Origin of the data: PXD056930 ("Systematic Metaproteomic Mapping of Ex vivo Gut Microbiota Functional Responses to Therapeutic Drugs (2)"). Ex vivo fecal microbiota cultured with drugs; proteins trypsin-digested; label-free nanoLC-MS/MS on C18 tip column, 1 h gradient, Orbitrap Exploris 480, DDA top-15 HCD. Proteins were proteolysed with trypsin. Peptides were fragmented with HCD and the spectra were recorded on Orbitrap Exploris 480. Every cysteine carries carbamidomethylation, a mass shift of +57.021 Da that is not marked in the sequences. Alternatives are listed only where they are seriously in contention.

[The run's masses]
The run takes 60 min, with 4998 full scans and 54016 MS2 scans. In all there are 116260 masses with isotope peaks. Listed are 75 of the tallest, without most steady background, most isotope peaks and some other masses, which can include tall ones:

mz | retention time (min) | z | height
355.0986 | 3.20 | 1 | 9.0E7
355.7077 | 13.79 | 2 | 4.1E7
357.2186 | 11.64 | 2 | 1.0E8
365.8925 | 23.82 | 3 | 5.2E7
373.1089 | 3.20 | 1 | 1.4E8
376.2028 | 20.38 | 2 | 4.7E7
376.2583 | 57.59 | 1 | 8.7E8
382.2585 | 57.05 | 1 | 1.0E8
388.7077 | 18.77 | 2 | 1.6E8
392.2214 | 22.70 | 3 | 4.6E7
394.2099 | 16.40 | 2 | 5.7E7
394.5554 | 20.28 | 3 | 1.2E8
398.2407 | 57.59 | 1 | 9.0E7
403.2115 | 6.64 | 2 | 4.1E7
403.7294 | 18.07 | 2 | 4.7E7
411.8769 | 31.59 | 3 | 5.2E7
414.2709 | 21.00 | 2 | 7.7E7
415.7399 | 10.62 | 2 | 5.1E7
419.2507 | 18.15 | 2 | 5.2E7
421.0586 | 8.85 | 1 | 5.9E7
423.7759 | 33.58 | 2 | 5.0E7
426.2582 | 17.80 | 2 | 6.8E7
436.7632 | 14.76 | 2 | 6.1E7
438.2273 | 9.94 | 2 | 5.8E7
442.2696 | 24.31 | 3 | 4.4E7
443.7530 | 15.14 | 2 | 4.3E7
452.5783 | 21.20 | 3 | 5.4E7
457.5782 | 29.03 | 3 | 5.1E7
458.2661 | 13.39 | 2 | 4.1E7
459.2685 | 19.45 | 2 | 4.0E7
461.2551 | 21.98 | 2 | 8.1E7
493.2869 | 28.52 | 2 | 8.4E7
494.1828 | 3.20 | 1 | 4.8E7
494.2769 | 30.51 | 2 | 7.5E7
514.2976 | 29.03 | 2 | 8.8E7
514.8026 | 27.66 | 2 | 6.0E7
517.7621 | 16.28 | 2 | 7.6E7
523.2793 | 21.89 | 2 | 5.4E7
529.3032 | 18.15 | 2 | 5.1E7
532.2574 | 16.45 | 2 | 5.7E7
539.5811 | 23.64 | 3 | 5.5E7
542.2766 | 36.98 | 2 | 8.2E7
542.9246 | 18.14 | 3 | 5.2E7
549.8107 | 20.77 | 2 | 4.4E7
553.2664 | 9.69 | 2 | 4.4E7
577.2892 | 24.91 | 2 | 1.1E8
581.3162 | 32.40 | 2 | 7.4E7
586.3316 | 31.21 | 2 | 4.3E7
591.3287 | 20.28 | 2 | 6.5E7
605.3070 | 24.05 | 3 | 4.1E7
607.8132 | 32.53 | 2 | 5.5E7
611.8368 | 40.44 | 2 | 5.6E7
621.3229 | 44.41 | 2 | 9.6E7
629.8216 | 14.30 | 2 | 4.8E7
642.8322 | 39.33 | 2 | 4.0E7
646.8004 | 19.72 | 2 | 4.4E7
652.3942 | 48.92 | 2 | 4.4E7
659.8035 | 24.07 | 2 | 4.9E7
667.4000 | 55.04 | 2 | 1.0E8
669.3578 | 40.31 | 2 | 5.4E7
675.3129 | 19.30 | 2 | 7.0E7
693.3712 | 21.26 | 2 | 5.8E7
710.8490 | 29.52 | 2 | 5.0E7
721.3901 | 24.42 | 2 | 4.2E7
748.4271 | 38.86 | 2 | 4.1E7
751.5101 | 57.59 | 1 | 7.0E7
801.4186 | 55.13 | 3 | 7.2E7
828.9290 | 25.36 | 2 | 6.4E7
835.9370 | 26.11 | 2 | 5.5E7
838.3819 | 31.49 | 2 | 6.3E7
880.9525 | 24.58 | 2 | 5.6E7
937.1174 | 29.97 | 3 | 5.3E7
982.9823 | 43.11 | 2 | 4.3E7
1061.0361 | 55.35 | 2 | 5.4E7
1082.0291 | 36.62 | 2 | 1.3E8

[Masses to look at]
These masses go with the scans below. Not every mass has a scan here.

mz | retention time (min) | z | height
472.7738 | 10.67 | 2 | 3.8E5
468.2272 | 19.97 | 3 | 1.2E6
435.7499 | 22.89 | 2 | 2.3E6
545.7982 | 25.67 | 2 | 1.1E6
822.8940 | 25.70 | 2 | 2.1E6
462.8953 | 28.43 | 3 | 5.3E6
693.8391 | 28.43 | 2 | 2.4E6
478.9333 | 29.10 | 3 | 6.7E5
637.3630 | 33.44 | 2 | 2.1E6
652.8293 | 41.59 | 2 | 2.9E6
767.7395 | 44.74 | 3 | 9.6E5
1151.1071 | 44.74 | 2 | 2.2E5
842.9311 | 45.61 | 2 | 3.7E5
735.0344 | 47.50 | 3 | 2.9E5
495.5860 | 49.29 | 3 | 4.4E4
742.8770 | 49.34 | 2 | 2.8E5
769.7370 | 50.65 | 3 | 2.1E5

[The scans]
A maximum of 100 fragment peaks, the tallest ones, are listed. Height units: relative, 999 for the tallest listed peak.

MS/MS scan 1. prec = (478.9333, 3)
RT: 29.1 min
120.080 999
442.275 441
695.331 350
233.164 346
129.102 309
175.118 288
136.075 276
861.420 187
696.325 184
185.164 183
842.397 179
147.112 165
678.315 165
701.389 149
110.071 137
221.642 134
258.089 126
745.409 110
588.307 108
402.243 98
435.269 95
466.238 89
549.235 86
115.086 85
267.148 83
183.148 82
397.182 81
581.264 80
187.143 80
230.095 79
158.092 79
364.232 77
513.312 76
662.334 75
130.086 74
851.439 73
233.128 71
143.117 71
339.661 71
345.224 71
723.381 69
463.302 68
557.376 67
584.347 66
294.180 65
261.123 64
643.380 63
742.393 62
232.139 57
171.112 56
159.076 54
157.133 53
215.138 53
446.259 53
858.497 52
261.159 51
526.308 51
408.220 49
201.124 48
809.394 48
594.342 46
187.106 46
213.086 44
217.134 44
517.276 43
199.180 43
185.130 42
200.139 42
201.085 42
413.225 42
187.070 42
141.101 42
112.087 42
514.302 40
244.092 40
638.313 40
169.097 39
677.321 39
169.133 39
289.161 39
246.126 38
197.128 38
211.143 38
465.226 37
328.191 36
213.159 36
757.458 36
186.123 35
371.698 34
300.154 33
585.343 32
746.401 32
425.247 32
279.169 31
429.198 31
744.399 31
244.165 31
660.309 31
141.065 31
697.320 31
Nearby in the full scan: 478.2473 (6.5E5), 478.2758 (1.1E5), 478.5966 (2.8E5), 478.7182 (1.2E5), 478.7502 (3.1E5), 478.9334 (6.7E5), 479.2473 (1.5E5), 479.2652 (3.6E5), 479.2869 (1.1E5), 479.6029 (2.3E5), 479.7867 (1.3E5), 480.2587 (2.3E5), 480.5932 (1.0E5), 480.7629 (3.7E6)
Likeliest peptide: LLHVMEQAAPLGR (secure)
Fragment matches: 442.275 = y4, 175.118 = y1, 110.071 = H immonium, 221.642 = y4 2+, 158.092 = y1-NH3, 364.232 = b3, 513.312 = y5, 851.439 = b7, 345.224 = y3, 723.381 = b6, 463.302 = b4, 584.347 = y6, 232.139 = y2, 594.342 = b5, 199.180 = a2, 112.087 = R-NH3 immonium, 425.247 = y4-NH3

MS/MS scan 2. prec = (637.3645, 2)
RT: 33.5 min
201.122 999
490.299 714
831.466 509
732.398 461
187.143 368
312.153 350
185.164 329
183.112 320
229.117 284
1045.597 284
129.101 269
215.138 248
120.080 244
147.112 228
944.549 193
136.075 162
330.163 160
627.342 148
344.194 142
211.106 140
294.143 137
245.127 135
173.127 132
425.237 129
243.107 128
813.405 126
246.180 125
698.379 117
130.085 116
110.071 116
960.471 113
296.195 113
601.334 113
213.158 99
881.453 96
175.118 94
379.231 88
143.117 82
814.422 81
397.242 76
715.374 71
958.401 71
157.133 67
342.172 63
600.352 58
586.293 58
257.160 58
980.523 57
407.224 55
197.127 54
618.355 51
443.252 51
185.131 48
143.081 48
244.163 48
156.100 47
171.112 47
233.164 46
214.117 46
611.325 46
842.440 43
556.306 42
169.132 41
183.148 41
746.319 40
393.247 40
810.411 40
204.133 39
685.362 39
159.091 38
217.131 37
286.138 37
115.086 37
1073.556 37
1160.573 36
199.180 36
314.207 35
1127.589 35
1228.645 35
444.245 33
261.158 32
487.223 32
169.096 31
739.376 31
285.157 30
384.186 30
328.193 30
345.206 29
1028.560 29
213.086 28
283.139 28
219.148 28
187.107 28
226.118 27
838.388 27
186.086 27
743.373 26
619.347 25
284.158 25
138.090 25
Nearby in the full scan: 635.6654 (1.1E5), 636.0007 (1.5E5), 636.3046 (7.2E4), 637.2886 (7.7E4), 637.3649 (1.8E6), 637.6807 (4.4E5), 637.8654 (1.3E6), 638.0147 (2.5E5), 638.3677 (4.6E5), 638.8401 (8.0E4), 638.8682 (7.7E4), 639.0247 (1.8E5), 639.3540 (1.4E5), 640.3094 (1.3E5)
Likeliest peptide: EVTLVNQPFVK (secure)
Fragment matches: 201.122 = a2, 490.299 = y4, 831.466 = y7, 732.398 = y6, 187.143 = internal TL-CO, 312.153 = b3-H2O, 185.164 = internal LV-CO, 229.117 = b2, 1045.597 = y9, 129.101 = y1-H2O, 215.138 = internal TL, 120.080 = F immonium, 147.112 = y1, 944.549 = y8, 330.163 = b3, 344.194 = internal PFV, 211.106 = b2-H2O, 245.127 = internal PF, 425.237 = b4-H2O, 243.107 = internal NQ, 246.180 = y2, 130.085 = y1-NH3, 296.195 = internal VTL-H2O, 601.334 = y5-NH3, 213.158 = internal LV, 715.374 = y6-NH3, 342.172 = internal VNQ, 197.127 = internal TL-H2O, 618.355 = y5, 443.252 = b4, 214.117 = internal VN, 393.247 = y3, 217.131 = internal PF-CO, 314.207 = internal VTL, 226.118 = internal QP

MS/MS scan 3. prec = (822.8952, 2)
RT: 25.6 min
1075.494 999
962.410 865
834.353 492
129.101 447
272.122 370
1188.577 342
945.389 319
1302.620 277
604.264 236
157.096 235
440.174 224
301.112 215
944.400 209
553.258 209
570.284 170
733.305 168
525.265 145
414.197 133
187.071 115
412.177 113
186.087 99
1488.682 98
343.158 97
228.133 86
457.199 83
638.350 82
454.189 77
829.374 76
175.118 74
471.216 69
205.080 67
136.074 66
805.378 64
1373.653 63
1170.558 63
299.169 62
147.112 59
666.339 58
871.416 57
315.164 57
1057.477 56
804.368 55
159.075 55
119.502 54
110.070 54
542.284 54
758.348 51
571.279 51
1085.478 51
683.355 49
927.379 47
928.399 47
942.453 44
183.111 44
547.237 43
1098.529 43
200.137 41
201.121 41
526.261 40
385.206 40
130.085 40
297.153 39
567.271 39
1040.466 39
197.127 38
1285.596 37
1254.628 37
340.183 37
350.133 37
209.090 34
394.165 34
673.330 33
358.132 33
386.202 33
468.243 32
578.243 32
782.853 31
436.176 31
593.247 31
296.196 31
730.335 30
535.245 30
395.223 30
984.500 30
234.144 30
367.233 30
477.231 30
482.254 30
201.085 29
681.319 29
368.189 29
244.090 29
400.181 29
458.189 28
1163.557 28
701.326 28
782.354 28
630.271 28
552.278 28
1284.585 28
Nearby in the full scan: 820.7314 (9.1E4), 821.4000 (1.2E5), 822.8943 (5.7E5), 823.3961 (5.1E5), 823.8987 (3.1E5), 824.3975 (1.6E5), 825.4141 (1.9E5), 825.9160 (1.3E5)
Likeliest peptide: GVDANLIQTEGRGEAD (secure)
Fragment matches: 1075.494 = y10, 962.410 = y9, 834.353 = y8, 129.101 = a2, 272.122 = b3, 1188.577 = y11, 945.389 = y9-NH3, 1302.620 = y12, 604.264 = y6, 157.096 = b2, 440.174 = b5-NH3, 301.112 = internal DAN, 944.400 = y9-H2O, 553.258 = b6-NH3, 570.284 = b6, 733.305 = y7, 414.197 = internal DANL, 187.071 = y2-H2O, 186.087 = internal AN, 1488.682 = y14, 343.158 = b4, 228.133 = internal NL, 457.199 = b5, 205.080 = y2, 1373.653 = y13, 1170.558 = y11-H2O, 299.169 = internal ANL, 666.339 = b7-NH3, 315.164 = a4, 1057.477 = y10-H2O, 547.237 = y5, 1098.529 = b11, 200.137 = internal NL-CO, 1285.596 = y12-NH3, 1254.628 = b12, 201.085 = internal EA, 400.181 = internal VDAN, 552.278 = b6-H2O

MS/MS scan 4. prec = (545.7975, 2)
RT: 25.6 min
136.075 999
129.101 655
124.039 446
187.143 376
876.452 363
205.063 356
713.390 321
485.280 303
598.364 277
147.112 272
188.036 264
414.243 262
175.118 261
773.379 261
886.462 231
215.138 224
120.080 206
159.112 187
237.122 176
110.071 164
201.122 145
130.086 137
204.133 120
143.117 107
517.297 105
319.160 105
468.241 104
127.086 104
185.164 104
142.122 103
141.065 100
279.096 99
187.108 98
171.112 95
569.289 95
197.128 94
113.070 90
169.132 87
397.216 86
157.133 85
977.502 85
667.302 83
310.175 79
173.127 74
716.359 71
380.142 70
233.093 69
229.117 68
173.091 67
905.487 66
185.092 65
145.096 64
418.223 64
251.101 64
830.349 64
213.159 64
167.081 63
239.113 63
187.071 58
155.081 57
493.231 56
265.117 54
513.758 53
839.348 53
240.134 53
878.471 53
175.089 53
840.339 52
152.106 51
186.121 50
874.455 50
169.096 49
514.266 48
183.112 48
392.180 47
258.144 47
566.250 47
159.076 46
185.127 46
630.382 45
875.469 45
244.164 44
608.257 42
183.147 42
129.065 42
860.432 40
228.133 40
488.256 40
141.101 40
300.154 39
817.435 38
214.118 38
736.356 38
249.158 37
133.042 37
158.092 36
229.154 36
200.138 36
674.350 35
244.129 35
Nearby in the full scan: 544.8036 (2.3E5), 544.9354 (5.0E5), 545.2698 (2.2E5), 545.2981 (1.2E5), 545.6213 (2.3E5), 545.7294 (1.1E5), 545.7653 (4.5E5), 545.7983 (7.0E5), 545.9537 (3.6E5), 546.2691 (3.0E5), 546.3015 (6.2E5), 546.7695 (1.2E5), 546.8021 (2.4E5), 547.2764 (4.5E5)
Likeliest peptide: LTYDIAPAAR (secure)
Fragment matches: 136.075 = Y immonium, 187.143 = a2, 876.452 = y8, 713.390 = y7, 485.280 = y5, 598.364 = y6, 414.243 = y4, 175.118 = y1, 215.138 = b2, 197.128 = b2-H2O, 397.216 = y4-NH3, 977.502 = y9, 380.142 = internal TYD, 493.231 = b4, 240.134 = internal APA, 392.180 = internal YDI, 300.154 = internal DIA, 158.092 = y1-NH3
Probable second peptide in the scan: GM[Oxidation]LGFTGTYK (2+), giving 147.112 = y1, 205.063 = b2, 310.175 = y2, 468.241 = y4, 569.289 = y5, 716.359 = y6, 773.379 = y7, 886.462 = y8

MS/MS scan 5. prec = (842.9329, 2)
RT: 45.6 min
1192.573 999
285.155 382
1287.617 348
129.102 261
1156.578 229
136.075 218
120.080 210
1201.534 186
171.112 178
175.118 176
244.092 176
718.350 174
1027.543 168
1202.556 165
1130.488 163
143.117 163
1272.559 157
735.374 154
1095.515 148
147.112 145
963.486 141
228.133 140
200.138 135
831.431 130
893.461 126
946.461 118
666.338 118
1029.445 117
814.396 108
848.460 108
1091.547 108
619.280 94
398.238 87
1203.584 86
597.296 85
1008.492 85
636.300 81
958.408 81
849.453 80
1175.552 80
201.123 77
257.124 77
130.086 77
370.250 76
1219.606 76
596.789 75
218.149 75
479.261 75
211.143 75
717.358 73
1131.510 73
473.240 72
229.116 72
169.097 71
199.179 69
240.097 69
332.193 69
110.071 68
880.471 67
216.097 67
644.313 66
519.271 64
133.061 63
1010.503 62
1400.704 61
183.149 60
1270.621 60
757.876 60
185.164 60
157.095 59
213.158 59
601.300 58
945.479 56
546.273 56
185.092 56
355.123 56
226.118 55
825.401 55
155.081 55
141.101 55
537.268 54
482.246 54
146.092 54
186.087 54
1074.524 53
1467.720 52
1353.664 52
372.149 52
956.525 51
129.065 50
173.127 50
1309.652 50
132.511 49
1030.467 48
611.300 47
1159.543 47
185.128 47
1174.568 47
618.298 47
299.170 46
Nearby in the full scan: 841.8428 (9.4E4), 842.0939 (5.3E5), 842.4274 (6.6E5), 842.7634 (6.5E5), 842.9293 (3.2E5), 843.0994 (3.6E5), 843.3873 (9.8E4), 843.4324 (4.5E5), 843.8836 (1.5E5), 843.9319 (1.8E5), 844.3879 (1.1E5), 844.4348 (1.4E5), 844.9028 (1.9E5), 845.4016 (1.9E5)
Likeliest peptide: none found
Several fragments fit a peptide of similar m/z: ADGGLAATASEMMFASR (2+), giving 175.118 = y1, 244.092 = b3, 611.300 = y5, 958.408 = y8, 1029.445 = y9, 1201.534 = y11

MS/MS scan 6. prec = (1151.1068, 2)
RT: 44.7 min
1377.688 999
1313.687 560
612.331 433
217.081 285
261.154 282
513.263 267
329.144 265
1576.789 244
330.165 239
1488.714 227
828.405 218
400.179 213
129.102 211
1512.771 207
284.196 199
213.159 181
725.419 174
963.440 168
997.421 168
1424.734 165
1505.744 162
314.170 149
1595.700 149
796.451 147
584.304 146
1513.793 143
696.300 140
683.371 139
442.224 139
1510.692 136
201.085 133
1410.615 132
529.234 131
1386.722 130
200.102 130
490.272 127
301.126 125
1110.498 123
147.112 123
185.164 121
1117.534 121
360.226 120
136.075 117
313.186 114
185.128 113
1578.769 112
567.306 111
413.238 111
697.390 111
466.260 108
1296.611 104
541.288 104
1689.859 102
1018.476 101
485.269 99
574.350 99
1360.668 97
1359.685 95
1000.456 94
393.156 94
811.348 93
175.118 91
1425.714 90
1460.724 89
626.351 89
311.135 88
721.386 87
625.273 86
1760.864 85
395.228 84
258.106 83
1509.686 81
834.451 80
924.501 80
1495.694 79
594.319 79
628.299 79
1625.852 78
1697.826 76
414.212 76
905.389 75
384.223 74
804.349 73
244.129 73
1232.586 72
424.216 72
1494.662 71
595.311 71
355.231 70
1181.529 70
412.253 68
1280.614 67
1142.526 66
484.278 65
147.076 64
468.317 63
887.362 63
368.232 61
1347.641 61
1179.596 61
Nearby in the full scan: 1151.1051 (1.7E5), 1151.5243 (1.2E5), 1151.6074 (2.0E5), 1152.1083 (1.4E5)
Likeliest peptide: VLAEQALAQPTTDELM[Oxidation]TLVNK (secure)
Fragment matches: 1377.688 = y12, 1313.687 = y12-CH4SO, 612.331 = b6, 261.154 = y2, 329.144 = internal AEQ, 1576.789 = y14, 1488.714 = y13-NH3, 400.179 = internal AEQA, 129.102 = y1-H2O, 284.196 = b3, 213.159 = b2, 725.419 = b7, 1505.744 = y13, 314.170 = internal LAE, 796.451 = b8, 442.224 = internal LAEQ, 147.112 = y1, 185.164 = a2, 360.226 = y3, 313.186 = internal QAL, 413.238 = b4, 541.288 = b5, 1689.859 = y15, 574.350 = y5, 1360.668 = y12-NH3, 1359.685 = y12-H2O, 311.135 = internal AEQ-H2O, 721.386 = y6, 395.228 = b4-H2O, 924.501 = b9, 594.319 = b6-H2O, 384.223 = internal QALA, 244.129 = y2-NH3, 595.311 = b6-NH3, 1280.614 = y11, 1179.596 = y10

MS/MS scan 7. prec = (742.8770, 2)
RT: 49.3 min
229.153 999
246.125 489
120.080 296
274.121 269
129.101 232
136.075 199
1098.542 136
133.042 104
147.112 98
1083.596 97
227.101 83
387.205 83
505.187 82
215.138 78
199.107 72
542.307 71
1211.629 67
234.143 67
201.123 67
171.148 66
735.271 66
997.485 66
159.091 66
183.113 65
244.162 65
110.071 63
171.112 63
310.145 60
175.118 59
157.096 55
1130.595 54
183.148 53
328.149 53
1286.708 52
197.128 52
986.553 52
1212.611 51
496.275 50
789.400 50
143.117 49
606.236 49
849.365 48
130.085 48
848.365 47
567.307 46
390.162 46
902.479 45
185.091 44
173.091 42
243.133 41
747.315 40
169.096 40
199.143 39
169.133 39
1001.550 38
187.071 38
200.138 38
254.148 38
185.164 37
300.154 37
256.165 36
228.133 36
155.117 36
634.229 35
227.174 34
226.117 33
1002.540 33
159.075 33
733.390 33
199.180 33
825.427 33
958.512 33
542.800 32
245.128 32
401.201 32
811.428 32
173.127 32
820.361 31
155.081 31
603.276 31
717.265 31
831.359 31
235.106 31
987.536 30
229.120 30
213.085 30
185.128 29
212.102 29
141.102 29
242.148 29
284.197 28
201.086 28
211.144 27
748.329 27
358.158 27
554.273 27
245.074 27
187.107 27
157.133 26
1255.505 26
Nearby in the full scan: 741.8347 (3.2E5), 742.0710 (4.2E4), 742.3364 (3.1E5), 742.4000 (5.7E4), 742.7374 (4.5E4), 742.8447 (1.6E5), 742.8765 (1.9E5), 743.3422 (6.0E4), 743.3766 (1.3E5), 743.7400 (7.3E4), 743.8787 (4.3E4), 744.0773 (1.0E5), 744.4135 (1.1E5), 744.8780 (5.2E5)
Likeliest peptide: CLITGELMAYVSK (secure)
Fragment matches: 246.125 = a2, 274.121 = b2, 129.101 = y1-H2O, 136.075 = Y immonium, 1098.542 = y10, 133.042 = a1, 147.112 = y1, 387.205 = b3, 1211.629 = y11, 234.143 = y2, 997.485 = y9, 496.275 = y4, 130.085 = y1-NH3, 567.307 = y5, 300.154 = internal GEL, 401.201 = internal ITGE, 811.428 = y7

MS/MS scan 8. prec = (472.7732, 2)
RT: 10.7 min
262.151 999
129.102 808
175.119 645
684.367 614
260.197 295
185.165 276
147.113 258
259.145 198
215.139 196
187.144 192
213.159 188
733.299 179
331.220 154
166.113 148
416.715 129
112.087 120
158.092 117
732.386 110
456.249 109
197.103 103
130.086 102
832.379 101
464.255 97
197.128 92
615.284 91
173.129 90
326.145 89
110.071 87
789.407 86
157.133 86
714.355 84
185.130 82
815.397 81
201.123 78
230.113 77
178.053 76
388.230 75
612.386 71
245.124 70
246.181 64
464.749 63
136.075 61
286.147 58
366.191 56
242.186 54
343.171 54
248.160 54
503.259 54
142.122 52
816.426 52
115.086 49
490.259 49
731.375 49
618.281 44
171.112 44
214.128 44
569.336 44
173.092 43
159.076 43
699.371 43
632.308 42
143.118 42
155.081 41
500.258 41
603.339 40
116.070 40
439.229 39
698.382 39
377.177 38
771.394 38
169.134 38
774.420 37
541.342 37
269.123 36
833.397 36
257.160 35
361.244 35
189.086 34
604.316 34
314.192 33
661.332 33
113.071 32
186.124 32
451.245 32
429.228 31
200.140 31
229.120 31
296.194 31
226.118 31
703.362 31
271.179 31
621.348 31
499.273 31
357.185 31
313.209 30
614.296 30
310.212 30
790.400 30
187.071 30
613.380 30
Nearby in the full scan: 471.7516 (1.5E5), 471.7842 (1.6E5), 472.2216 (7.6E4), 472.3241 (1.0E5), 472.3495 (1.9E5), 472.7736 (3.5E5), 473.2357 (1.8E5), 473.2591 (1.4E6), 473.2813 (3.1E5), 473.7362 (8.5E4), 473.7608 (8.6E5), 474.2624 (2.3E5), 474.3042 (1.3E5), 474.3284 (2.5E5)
Likeliest peptide: unknown

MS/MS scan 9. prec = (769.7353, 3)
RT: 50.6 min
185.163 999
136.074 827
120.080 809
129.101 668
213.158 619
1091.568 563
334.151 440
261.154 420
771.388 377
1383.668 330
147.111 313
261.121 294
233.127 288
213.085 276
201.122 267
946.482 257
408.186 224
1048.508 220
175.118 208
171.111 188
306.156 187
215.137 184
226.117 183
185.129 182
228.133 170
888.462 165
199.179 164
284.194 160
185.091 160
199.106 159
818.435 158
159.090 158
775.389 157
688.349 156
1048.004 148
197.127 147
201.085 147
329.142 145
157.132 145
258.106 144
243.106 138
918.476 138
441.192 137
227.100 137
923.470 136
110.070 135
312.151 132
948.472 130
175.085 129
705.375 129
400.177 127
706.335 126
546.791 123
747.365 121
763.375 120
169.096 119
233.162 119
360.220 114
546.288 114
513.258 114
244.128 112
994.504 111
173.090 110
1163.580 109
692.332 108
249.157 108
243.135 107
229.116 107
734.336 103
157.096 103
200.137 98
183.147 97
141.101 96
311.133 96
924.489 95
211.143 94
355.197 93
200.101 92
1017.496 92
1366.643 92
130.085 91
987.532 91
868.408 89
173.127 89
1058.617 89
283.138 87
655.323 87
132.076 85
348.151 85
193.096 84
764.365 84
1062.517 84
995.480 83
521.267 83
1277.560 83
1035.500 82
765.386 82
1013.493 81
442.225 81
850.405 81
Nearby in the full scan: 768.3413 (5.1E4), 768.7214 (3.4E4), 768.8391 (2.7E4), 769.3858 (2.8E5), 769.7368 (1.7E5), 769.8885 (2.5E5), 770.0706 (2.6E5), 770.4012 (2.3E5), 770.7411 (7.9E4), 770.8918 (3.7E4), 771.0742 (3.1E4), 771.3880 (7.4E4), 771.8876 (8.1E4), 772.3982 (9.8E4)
Likeliest peptide: VLAEQALAQPTTDELMTLVNK + a sodium ion in place of a proton (+21.982 Da) (site open) (uncertain)
Fragment matches: 185.163 = a2, 129.101 = y1-H2O, 213.158 = b2, 261.154 = y2, 147.111 = y1, 946.482 = b9, 1048.508 = y19 2+ M+1, 284.194 = b3, 818.435 = b8, 1048.004 = y19 2+, 705.375 = y6, 360.220 = y3, 244.128 = y2-NH3, 1163.580 = y10, 130.085 = y1-NH3

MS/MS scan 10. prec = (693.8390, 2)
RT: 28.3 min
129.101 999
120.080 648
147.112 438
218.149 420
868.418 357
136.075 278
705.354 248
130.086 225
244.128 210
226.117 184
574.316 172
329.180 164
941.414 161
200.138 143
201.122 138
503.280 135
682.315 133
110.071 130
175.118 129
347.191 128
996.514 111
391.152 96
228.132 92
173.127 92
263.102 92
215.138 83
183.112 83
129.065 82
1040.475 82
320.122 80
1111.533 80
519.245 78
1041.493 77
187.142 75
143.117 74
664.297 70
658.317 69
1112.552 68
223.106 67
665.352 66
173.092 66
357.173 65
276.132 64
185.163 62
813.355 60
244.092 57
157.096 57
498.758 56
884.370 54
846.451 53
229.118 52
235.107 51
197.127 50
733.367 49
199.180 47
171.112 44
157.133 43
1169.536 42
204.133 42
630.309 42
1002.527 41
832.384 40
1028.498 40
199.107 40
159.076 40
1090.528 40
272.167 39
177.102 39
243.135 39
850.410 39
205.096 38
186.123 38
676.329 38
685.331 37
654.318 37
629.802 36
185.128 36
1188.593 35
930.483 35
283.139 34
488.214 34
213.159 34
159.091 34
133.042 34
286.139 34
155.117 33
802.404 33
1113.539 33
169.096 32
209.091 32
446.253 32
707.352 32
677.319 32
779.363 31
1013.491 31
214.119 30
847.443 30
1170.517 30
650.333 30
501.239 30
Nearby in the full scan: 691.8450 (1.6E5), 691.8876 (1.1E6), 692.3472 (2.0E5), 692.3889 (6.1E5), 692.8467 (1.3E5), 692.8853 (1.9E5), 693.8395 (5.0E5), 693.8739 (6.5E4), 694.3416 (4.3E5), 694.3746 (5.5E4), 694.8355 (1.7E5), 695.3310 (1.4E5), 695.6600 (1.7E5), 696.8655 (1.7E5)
Likeliest peptide: AGFDKYMAGVEAK (secure)
Fragment matches: 129.101 = y1-H2O, 120.080 = F immonium, 147.112 = y1, 218.149 = y2, 868.418 = y8, 136.075 = Y immonium, 705.354 = y7, 130.086 = y1-NH3, 244.128 = internal DK, 574.316 = y6, 329.180 = y3-H2O, 941.414 = b9, 200.138 = y2-H2O, 201.122 = y2-NH3, 503.280 = y5, 682.315 = b6, 347.191 = y3, 996.514 = y9, 228.132 = internal AGV, 263.102 = internal FD, 129.065 = b2, 1040.475 = b10, 320.122 = internal GFD, 1111.533 = y10, 664.297 = b6-H2O, 658.317 = y12 2+, 357.173 = internal AGVE, 276.132 = b3, 813.355 = b7, 157.096 = internal GV, 498.758 = y9 2+, 229.118 = internal VE, 235.107 = internal FD-CO, 630.309 = y11 2+ M+1, 177.102 = internal GF-CO, 850.410 = y8-H2O, 205.096 = internal GF, 654.318 = a6, 629.802 = y11 2+, 286.139 = internal GVE, 446.253 = y4, 501.239 = b5-H2O

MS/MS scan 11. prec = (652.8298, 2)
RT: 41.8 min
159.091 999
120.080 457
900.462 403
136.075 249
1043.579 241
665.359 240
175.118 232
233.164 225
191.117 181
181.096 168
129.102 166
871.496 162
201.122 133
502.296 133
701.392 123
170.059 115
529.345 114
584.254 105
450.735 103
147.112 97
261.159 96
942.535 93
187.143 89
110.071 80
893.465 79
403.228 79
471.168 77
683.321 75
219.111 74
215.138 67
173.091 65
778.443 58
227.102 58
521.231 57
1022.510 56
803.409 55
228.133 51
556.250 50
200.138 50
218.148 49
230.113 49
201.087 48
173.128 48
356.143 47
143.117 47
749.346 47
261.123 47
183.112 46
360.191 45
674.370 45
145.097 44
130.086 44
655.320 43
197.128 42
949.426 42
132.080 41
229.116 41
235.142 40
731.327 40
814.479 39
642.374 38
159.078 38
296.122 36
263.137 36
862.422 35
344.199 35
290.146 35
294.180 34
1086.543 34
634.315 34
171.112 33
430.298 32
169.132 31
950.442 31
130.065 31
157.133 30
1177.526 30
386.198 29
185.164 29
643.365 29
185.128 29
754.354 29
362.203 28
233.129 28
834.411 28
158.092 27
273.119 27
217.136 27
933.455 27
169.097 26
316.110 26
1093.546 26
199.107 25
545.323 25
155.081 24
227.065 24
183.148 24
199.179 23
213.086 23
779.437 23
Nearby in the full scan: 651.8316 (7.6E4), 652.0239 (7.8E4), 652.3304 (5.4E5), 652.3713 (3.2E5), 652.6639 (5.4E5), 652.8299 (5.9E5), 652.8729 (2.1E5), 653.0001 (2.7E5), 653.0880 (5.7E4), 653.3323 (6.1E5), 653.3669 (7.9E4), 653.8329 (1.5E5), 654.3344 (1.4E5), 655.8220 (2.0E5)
Likeliest peptide: unidentified

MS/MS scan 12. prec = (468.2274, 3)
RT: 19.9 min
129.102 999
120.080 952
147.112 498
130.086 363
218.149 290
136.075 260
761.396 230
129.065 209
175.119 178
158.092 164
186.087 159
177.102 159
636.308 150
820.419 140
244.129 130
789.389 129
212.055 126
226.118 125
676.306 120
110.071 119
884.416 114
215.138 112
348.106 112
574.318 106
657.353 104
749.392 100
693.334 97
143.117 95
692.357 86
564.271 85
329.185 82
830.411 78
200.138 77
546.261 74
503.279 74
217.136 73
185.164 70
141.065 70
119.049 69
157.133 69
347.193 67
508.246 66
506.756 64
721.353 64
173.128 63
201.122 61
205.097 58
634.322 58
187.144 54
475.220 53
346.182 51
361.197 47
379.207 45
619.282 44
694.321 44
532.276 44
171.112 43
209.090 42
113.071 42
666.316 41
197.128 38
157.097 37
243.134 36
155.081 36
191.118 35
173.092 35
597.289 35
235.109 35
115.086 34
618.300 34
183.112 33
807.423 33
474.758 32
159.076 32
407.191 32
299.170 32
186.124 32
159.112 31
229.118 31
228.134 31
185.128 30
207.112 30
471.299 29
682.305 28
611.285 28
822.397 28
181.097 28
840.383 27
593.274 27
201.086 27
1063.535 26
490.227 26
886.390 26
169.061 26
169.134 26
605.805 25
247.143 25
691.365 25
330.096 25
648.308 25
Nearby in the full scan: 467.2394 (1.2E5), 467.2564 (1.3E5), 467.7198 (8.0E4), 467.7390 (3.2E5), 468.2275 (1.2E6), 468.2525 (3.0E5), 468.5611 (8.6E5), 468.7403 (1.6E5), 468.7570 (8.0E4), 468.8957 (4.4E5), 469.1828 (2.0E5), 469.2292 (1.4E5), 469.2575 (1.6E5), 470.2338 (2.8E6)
Compared with scan 10, the neutral mass is about 16.00 Da heavier. Shared peaks include that scan's b2, y1, y2, y3, y5 and y6. Shifted by that mass, divided by the ion's charge: scan 10's y7 to 721.353, y8 to 884.416, y9 2+ to 506.756, y12 2+ to 666.316.
Likeliest peptide: AGFDKYM[Oxidation]AGVEAK (secure)
Fragment matches: 129.102 = y1-H2O, 120.080 = F immonium, 147.112 = y1, 130.086 = y1-NH3, 218.149 = y2, 136.075 = Y immonium, 129.065 = b2, 820.419 = y8-CH4SO, 884.416 = y8, 574.318 = y6, 657.353 = y7-CH4SO, 564.271 = y10 2+, 329.185 = y3-H2O, 200.138 = y2-H2O, 503.279 = y5, 347.193 = y3, 506.756 = y9 2+, 721.353 = y7, 201.122 = y2-NH3, 634.322 = y12-CH4SO 2+, 532.276 = y10-CH4SO 2+, 666.316 = y12 2+, 474.758 = y9-CH4SO 2+, 407.191 = internal DKY, 228.134 = internal AGV, 1063.535 = y10-CH4SO

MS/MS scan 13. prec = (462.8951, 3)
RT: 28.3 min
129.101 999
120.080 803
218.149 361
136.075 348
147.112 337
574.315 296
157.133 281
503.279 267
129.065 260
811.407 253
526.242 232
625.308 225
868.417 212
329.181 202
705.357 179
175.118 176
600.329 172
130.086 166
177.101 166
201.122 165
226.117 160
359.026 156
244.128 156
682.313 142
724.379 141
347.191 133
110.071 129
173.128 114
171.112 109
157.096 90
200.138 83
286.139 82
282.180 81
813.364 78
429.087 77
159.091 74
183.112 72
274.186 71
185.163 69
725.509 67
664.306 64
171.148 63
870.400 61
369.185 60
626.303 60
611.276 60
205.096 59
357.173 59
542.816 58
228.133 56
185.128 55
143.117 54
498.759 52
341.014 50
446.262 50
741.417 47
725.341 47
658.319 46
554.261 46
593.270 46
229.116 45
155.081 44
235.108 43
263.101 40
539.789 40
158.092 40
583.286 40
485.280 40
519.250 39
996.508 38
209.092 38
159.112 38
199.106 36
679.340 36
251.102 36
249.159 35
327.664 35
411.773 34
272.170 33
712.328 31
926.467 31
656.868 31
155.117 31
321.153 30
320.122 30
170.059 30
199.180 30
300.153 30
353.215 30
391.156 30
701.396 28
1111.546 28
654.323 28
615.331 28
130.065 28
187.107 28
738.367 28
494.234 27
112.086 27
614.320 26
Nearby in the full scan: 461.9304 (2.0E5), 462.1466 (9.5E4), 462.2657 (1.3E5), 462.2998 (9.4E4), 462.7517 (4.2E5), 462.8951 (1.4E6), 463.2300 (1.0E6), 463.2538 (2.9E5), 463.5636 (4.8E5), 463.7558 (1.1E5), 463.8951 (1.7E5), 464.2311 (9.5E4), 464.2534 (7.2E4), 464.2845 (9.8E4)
Same neutral mass as scan 10, in a different charge state and at about the same time. Recurring here: that scan's y5, y6, y7, y8, y9, y9 2+, y10 and y12 2+.
Likeliest peptide: AGFDKYMAGVEAK (secure)
Fragment matches: 129.101 = y1-H2O, 120.080 = F immonium, 218.149 = y2, 136.075 = Y immonium, 147.112 = y1, 574.315 = y6, 503.279 = y5, 129.065 = b2, 868.417 = y8, 329.181 = y3-H2O, 705.357 = y7, 130.086 = y1-NH3, 177.101 = internal GF-CO, 201.122 = y2-NH3, 244.128 = internal DK, 682.313 = b6, 347.191 = y3, 157.096 = internal GV, 200.138 = y2-H2O, 286.139 = internal GVE, 813.364 = b7, 664.306 = b6-H2O, 205.096 = internal GF, 357.173 = internal AGVE, 228.133 = internal AGV, 498.759 = y9 2+, 446.262 = y4, 658.319 = y12 2+, 554.261 = internal FDKY, 229.116 = internal VE, 235.108 = internal FD-CO, 263.101 = internal FD, 519.250 = b5, 996.508 = y9, 320.122 = internal GFD, 300.153 = internal VEA, 391.156 = b4, 1111.546 = y10, 654.323 = a6

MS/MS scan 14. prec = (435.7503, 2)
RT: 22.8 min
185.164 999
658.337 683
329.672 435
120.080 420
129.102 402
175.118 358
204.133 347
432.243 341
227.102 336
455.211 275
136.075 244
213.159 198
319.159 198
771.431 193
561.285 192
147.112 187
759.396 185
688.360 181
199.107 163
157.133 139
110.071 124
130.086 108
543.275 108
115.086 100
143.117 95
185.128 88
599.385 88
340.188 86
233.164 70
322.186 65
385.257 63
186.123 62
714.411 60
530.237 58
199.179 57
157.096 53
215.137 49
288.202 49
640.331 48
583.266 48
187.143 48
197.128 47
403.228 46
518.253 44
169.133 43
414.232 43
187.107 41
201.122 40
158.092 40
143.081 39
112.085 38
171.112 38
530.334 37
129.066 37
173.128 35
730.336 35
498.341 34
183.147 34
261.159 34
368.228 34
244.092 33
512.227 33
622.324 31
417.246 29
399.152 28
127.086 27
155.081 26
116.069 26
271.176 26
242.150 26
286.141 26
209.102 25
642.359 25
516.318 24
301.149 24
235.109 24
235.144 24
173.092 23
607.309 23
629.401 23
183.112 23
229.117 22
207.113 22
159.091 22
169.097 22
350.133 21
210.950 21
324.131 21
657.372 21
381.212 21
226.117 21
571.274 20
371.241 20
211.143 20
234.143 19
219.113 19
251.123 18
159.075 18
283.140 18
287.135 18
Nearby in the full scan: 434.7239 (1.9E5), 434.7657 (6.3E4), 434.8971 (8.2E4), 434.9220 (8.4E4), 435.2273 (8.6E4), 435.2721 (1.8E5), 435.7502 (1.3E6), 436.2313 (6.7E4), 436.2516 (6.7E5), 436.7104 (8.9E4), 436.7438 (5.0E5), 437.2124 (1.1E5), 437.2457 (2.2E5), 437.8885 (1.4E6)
Likeliest peptide: unidentified

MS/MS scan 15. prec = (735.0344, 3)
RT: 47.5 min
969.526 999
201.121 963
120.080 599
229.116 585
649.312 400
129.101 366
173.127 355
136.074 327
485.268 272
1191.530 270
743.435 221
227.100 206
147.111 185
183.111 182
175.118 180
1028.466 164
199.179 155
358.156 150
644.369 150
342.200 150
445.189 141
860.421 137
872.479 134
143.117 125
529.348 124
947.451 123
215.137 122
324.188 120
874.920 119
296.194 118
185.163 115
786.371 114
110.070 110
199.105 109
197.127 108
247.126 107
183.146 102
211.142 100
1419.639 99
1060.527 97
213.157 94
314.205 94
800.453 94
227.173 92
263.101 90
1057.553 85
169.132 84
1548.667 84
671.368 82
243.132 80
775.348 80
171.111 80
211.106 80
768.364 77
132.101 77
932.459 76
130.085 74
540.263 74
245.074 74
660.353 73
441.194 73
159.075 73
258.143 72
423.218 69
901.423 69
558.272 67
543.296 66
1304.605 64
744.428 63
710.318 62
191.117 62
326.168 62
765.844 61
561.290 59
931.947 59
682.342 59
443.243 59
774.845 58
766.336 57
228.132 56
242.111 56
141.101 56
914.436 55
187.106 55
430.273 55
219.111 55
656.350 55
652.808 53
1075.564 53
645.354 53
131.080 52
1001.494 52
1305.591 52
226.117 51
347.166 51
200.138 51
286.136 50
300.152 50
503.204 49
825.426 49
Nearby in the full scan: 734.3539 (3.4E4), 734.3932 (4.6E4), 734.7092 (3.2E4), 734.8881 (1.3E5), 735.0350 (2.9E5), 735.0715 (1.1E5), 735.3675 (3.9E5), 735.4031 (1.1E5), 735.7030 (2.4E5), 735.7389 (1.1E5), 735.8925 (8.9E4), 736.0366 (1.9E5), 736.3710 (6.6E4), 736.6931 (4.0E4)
Likeliest peptide: EVLLSIEDIYNQHPEFEK (secure)
Fragment matches: 201.121 = a2, 120.080 = F immonium, 229.116 = b2, 649.312 = y5, 129.101 = y1-H2O, 136.074 = Y immonium, 1191.530 = y9, 147.111 = y1, 1028.466 = y8, 358.156 = internal IED, 342.200 = b3, 445.189 = internal SIED, 324.188 = b3-H2O, 786.371 = y6, 110.070 = H immonium, 1419.639 = y11, 314.205 = a3, 1548.667 = y12, 775.348 = y12 2+ M+1, 211.106 = b2-H2O, 768.364 = y6-H2O, 130.085 = y1-NH3, 258.143 = y2-H2O, 423.218 = y3, 1304.605 = y10, 710.318 = y11 2+, 765.844 = y12-H2O 2+, 443.243 = internal LSIE, 774.845 = y12 2+, 766.336 = y12-NH3 2+, 914.436 = y7, 652.808 = y10 2+

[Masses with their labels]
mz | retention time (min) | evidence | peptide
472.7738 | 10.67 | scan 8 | unlabelled
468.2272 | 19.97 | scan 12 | AGFDKYM[Oxidation]AGVEAK
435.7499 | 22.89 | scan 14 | unlabelled
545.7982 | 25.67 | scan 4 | LTYDIAPAAR
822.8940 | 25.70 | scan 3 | GVDANLIQTEGRGEAD
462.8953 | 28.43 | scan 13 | AGFDKYMAGVEAK
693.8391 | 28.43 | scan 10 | AGFDKYMAGVEAK
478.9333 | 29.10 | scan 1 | LLHVMEQAAPLGR
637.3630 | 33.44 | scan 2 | EVTLVNQPFVK
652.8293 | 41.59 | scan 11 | unlabelled
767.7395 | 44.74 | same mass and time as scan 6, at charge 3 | VLAEQALAQPTTDELM[Oxidation]TLVNK
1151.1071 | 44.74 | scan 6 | VLAEQALAQPTTDELM[Oxidation]TLVNK
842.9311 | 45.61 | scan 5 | unlabelled
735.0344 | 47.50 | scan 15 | EVLLSIEDIYNQHPEFEK
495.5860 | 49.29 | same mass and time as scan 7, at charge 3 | CLITGELMAYVSK
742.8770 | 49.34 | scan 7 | CLITGELMAYVSK
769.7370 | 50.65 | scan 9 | VLAEQALAQPTTDELMTLVNK with a sodium ion in place of a proton (+21.982 Da); the site is not settled (only a guess)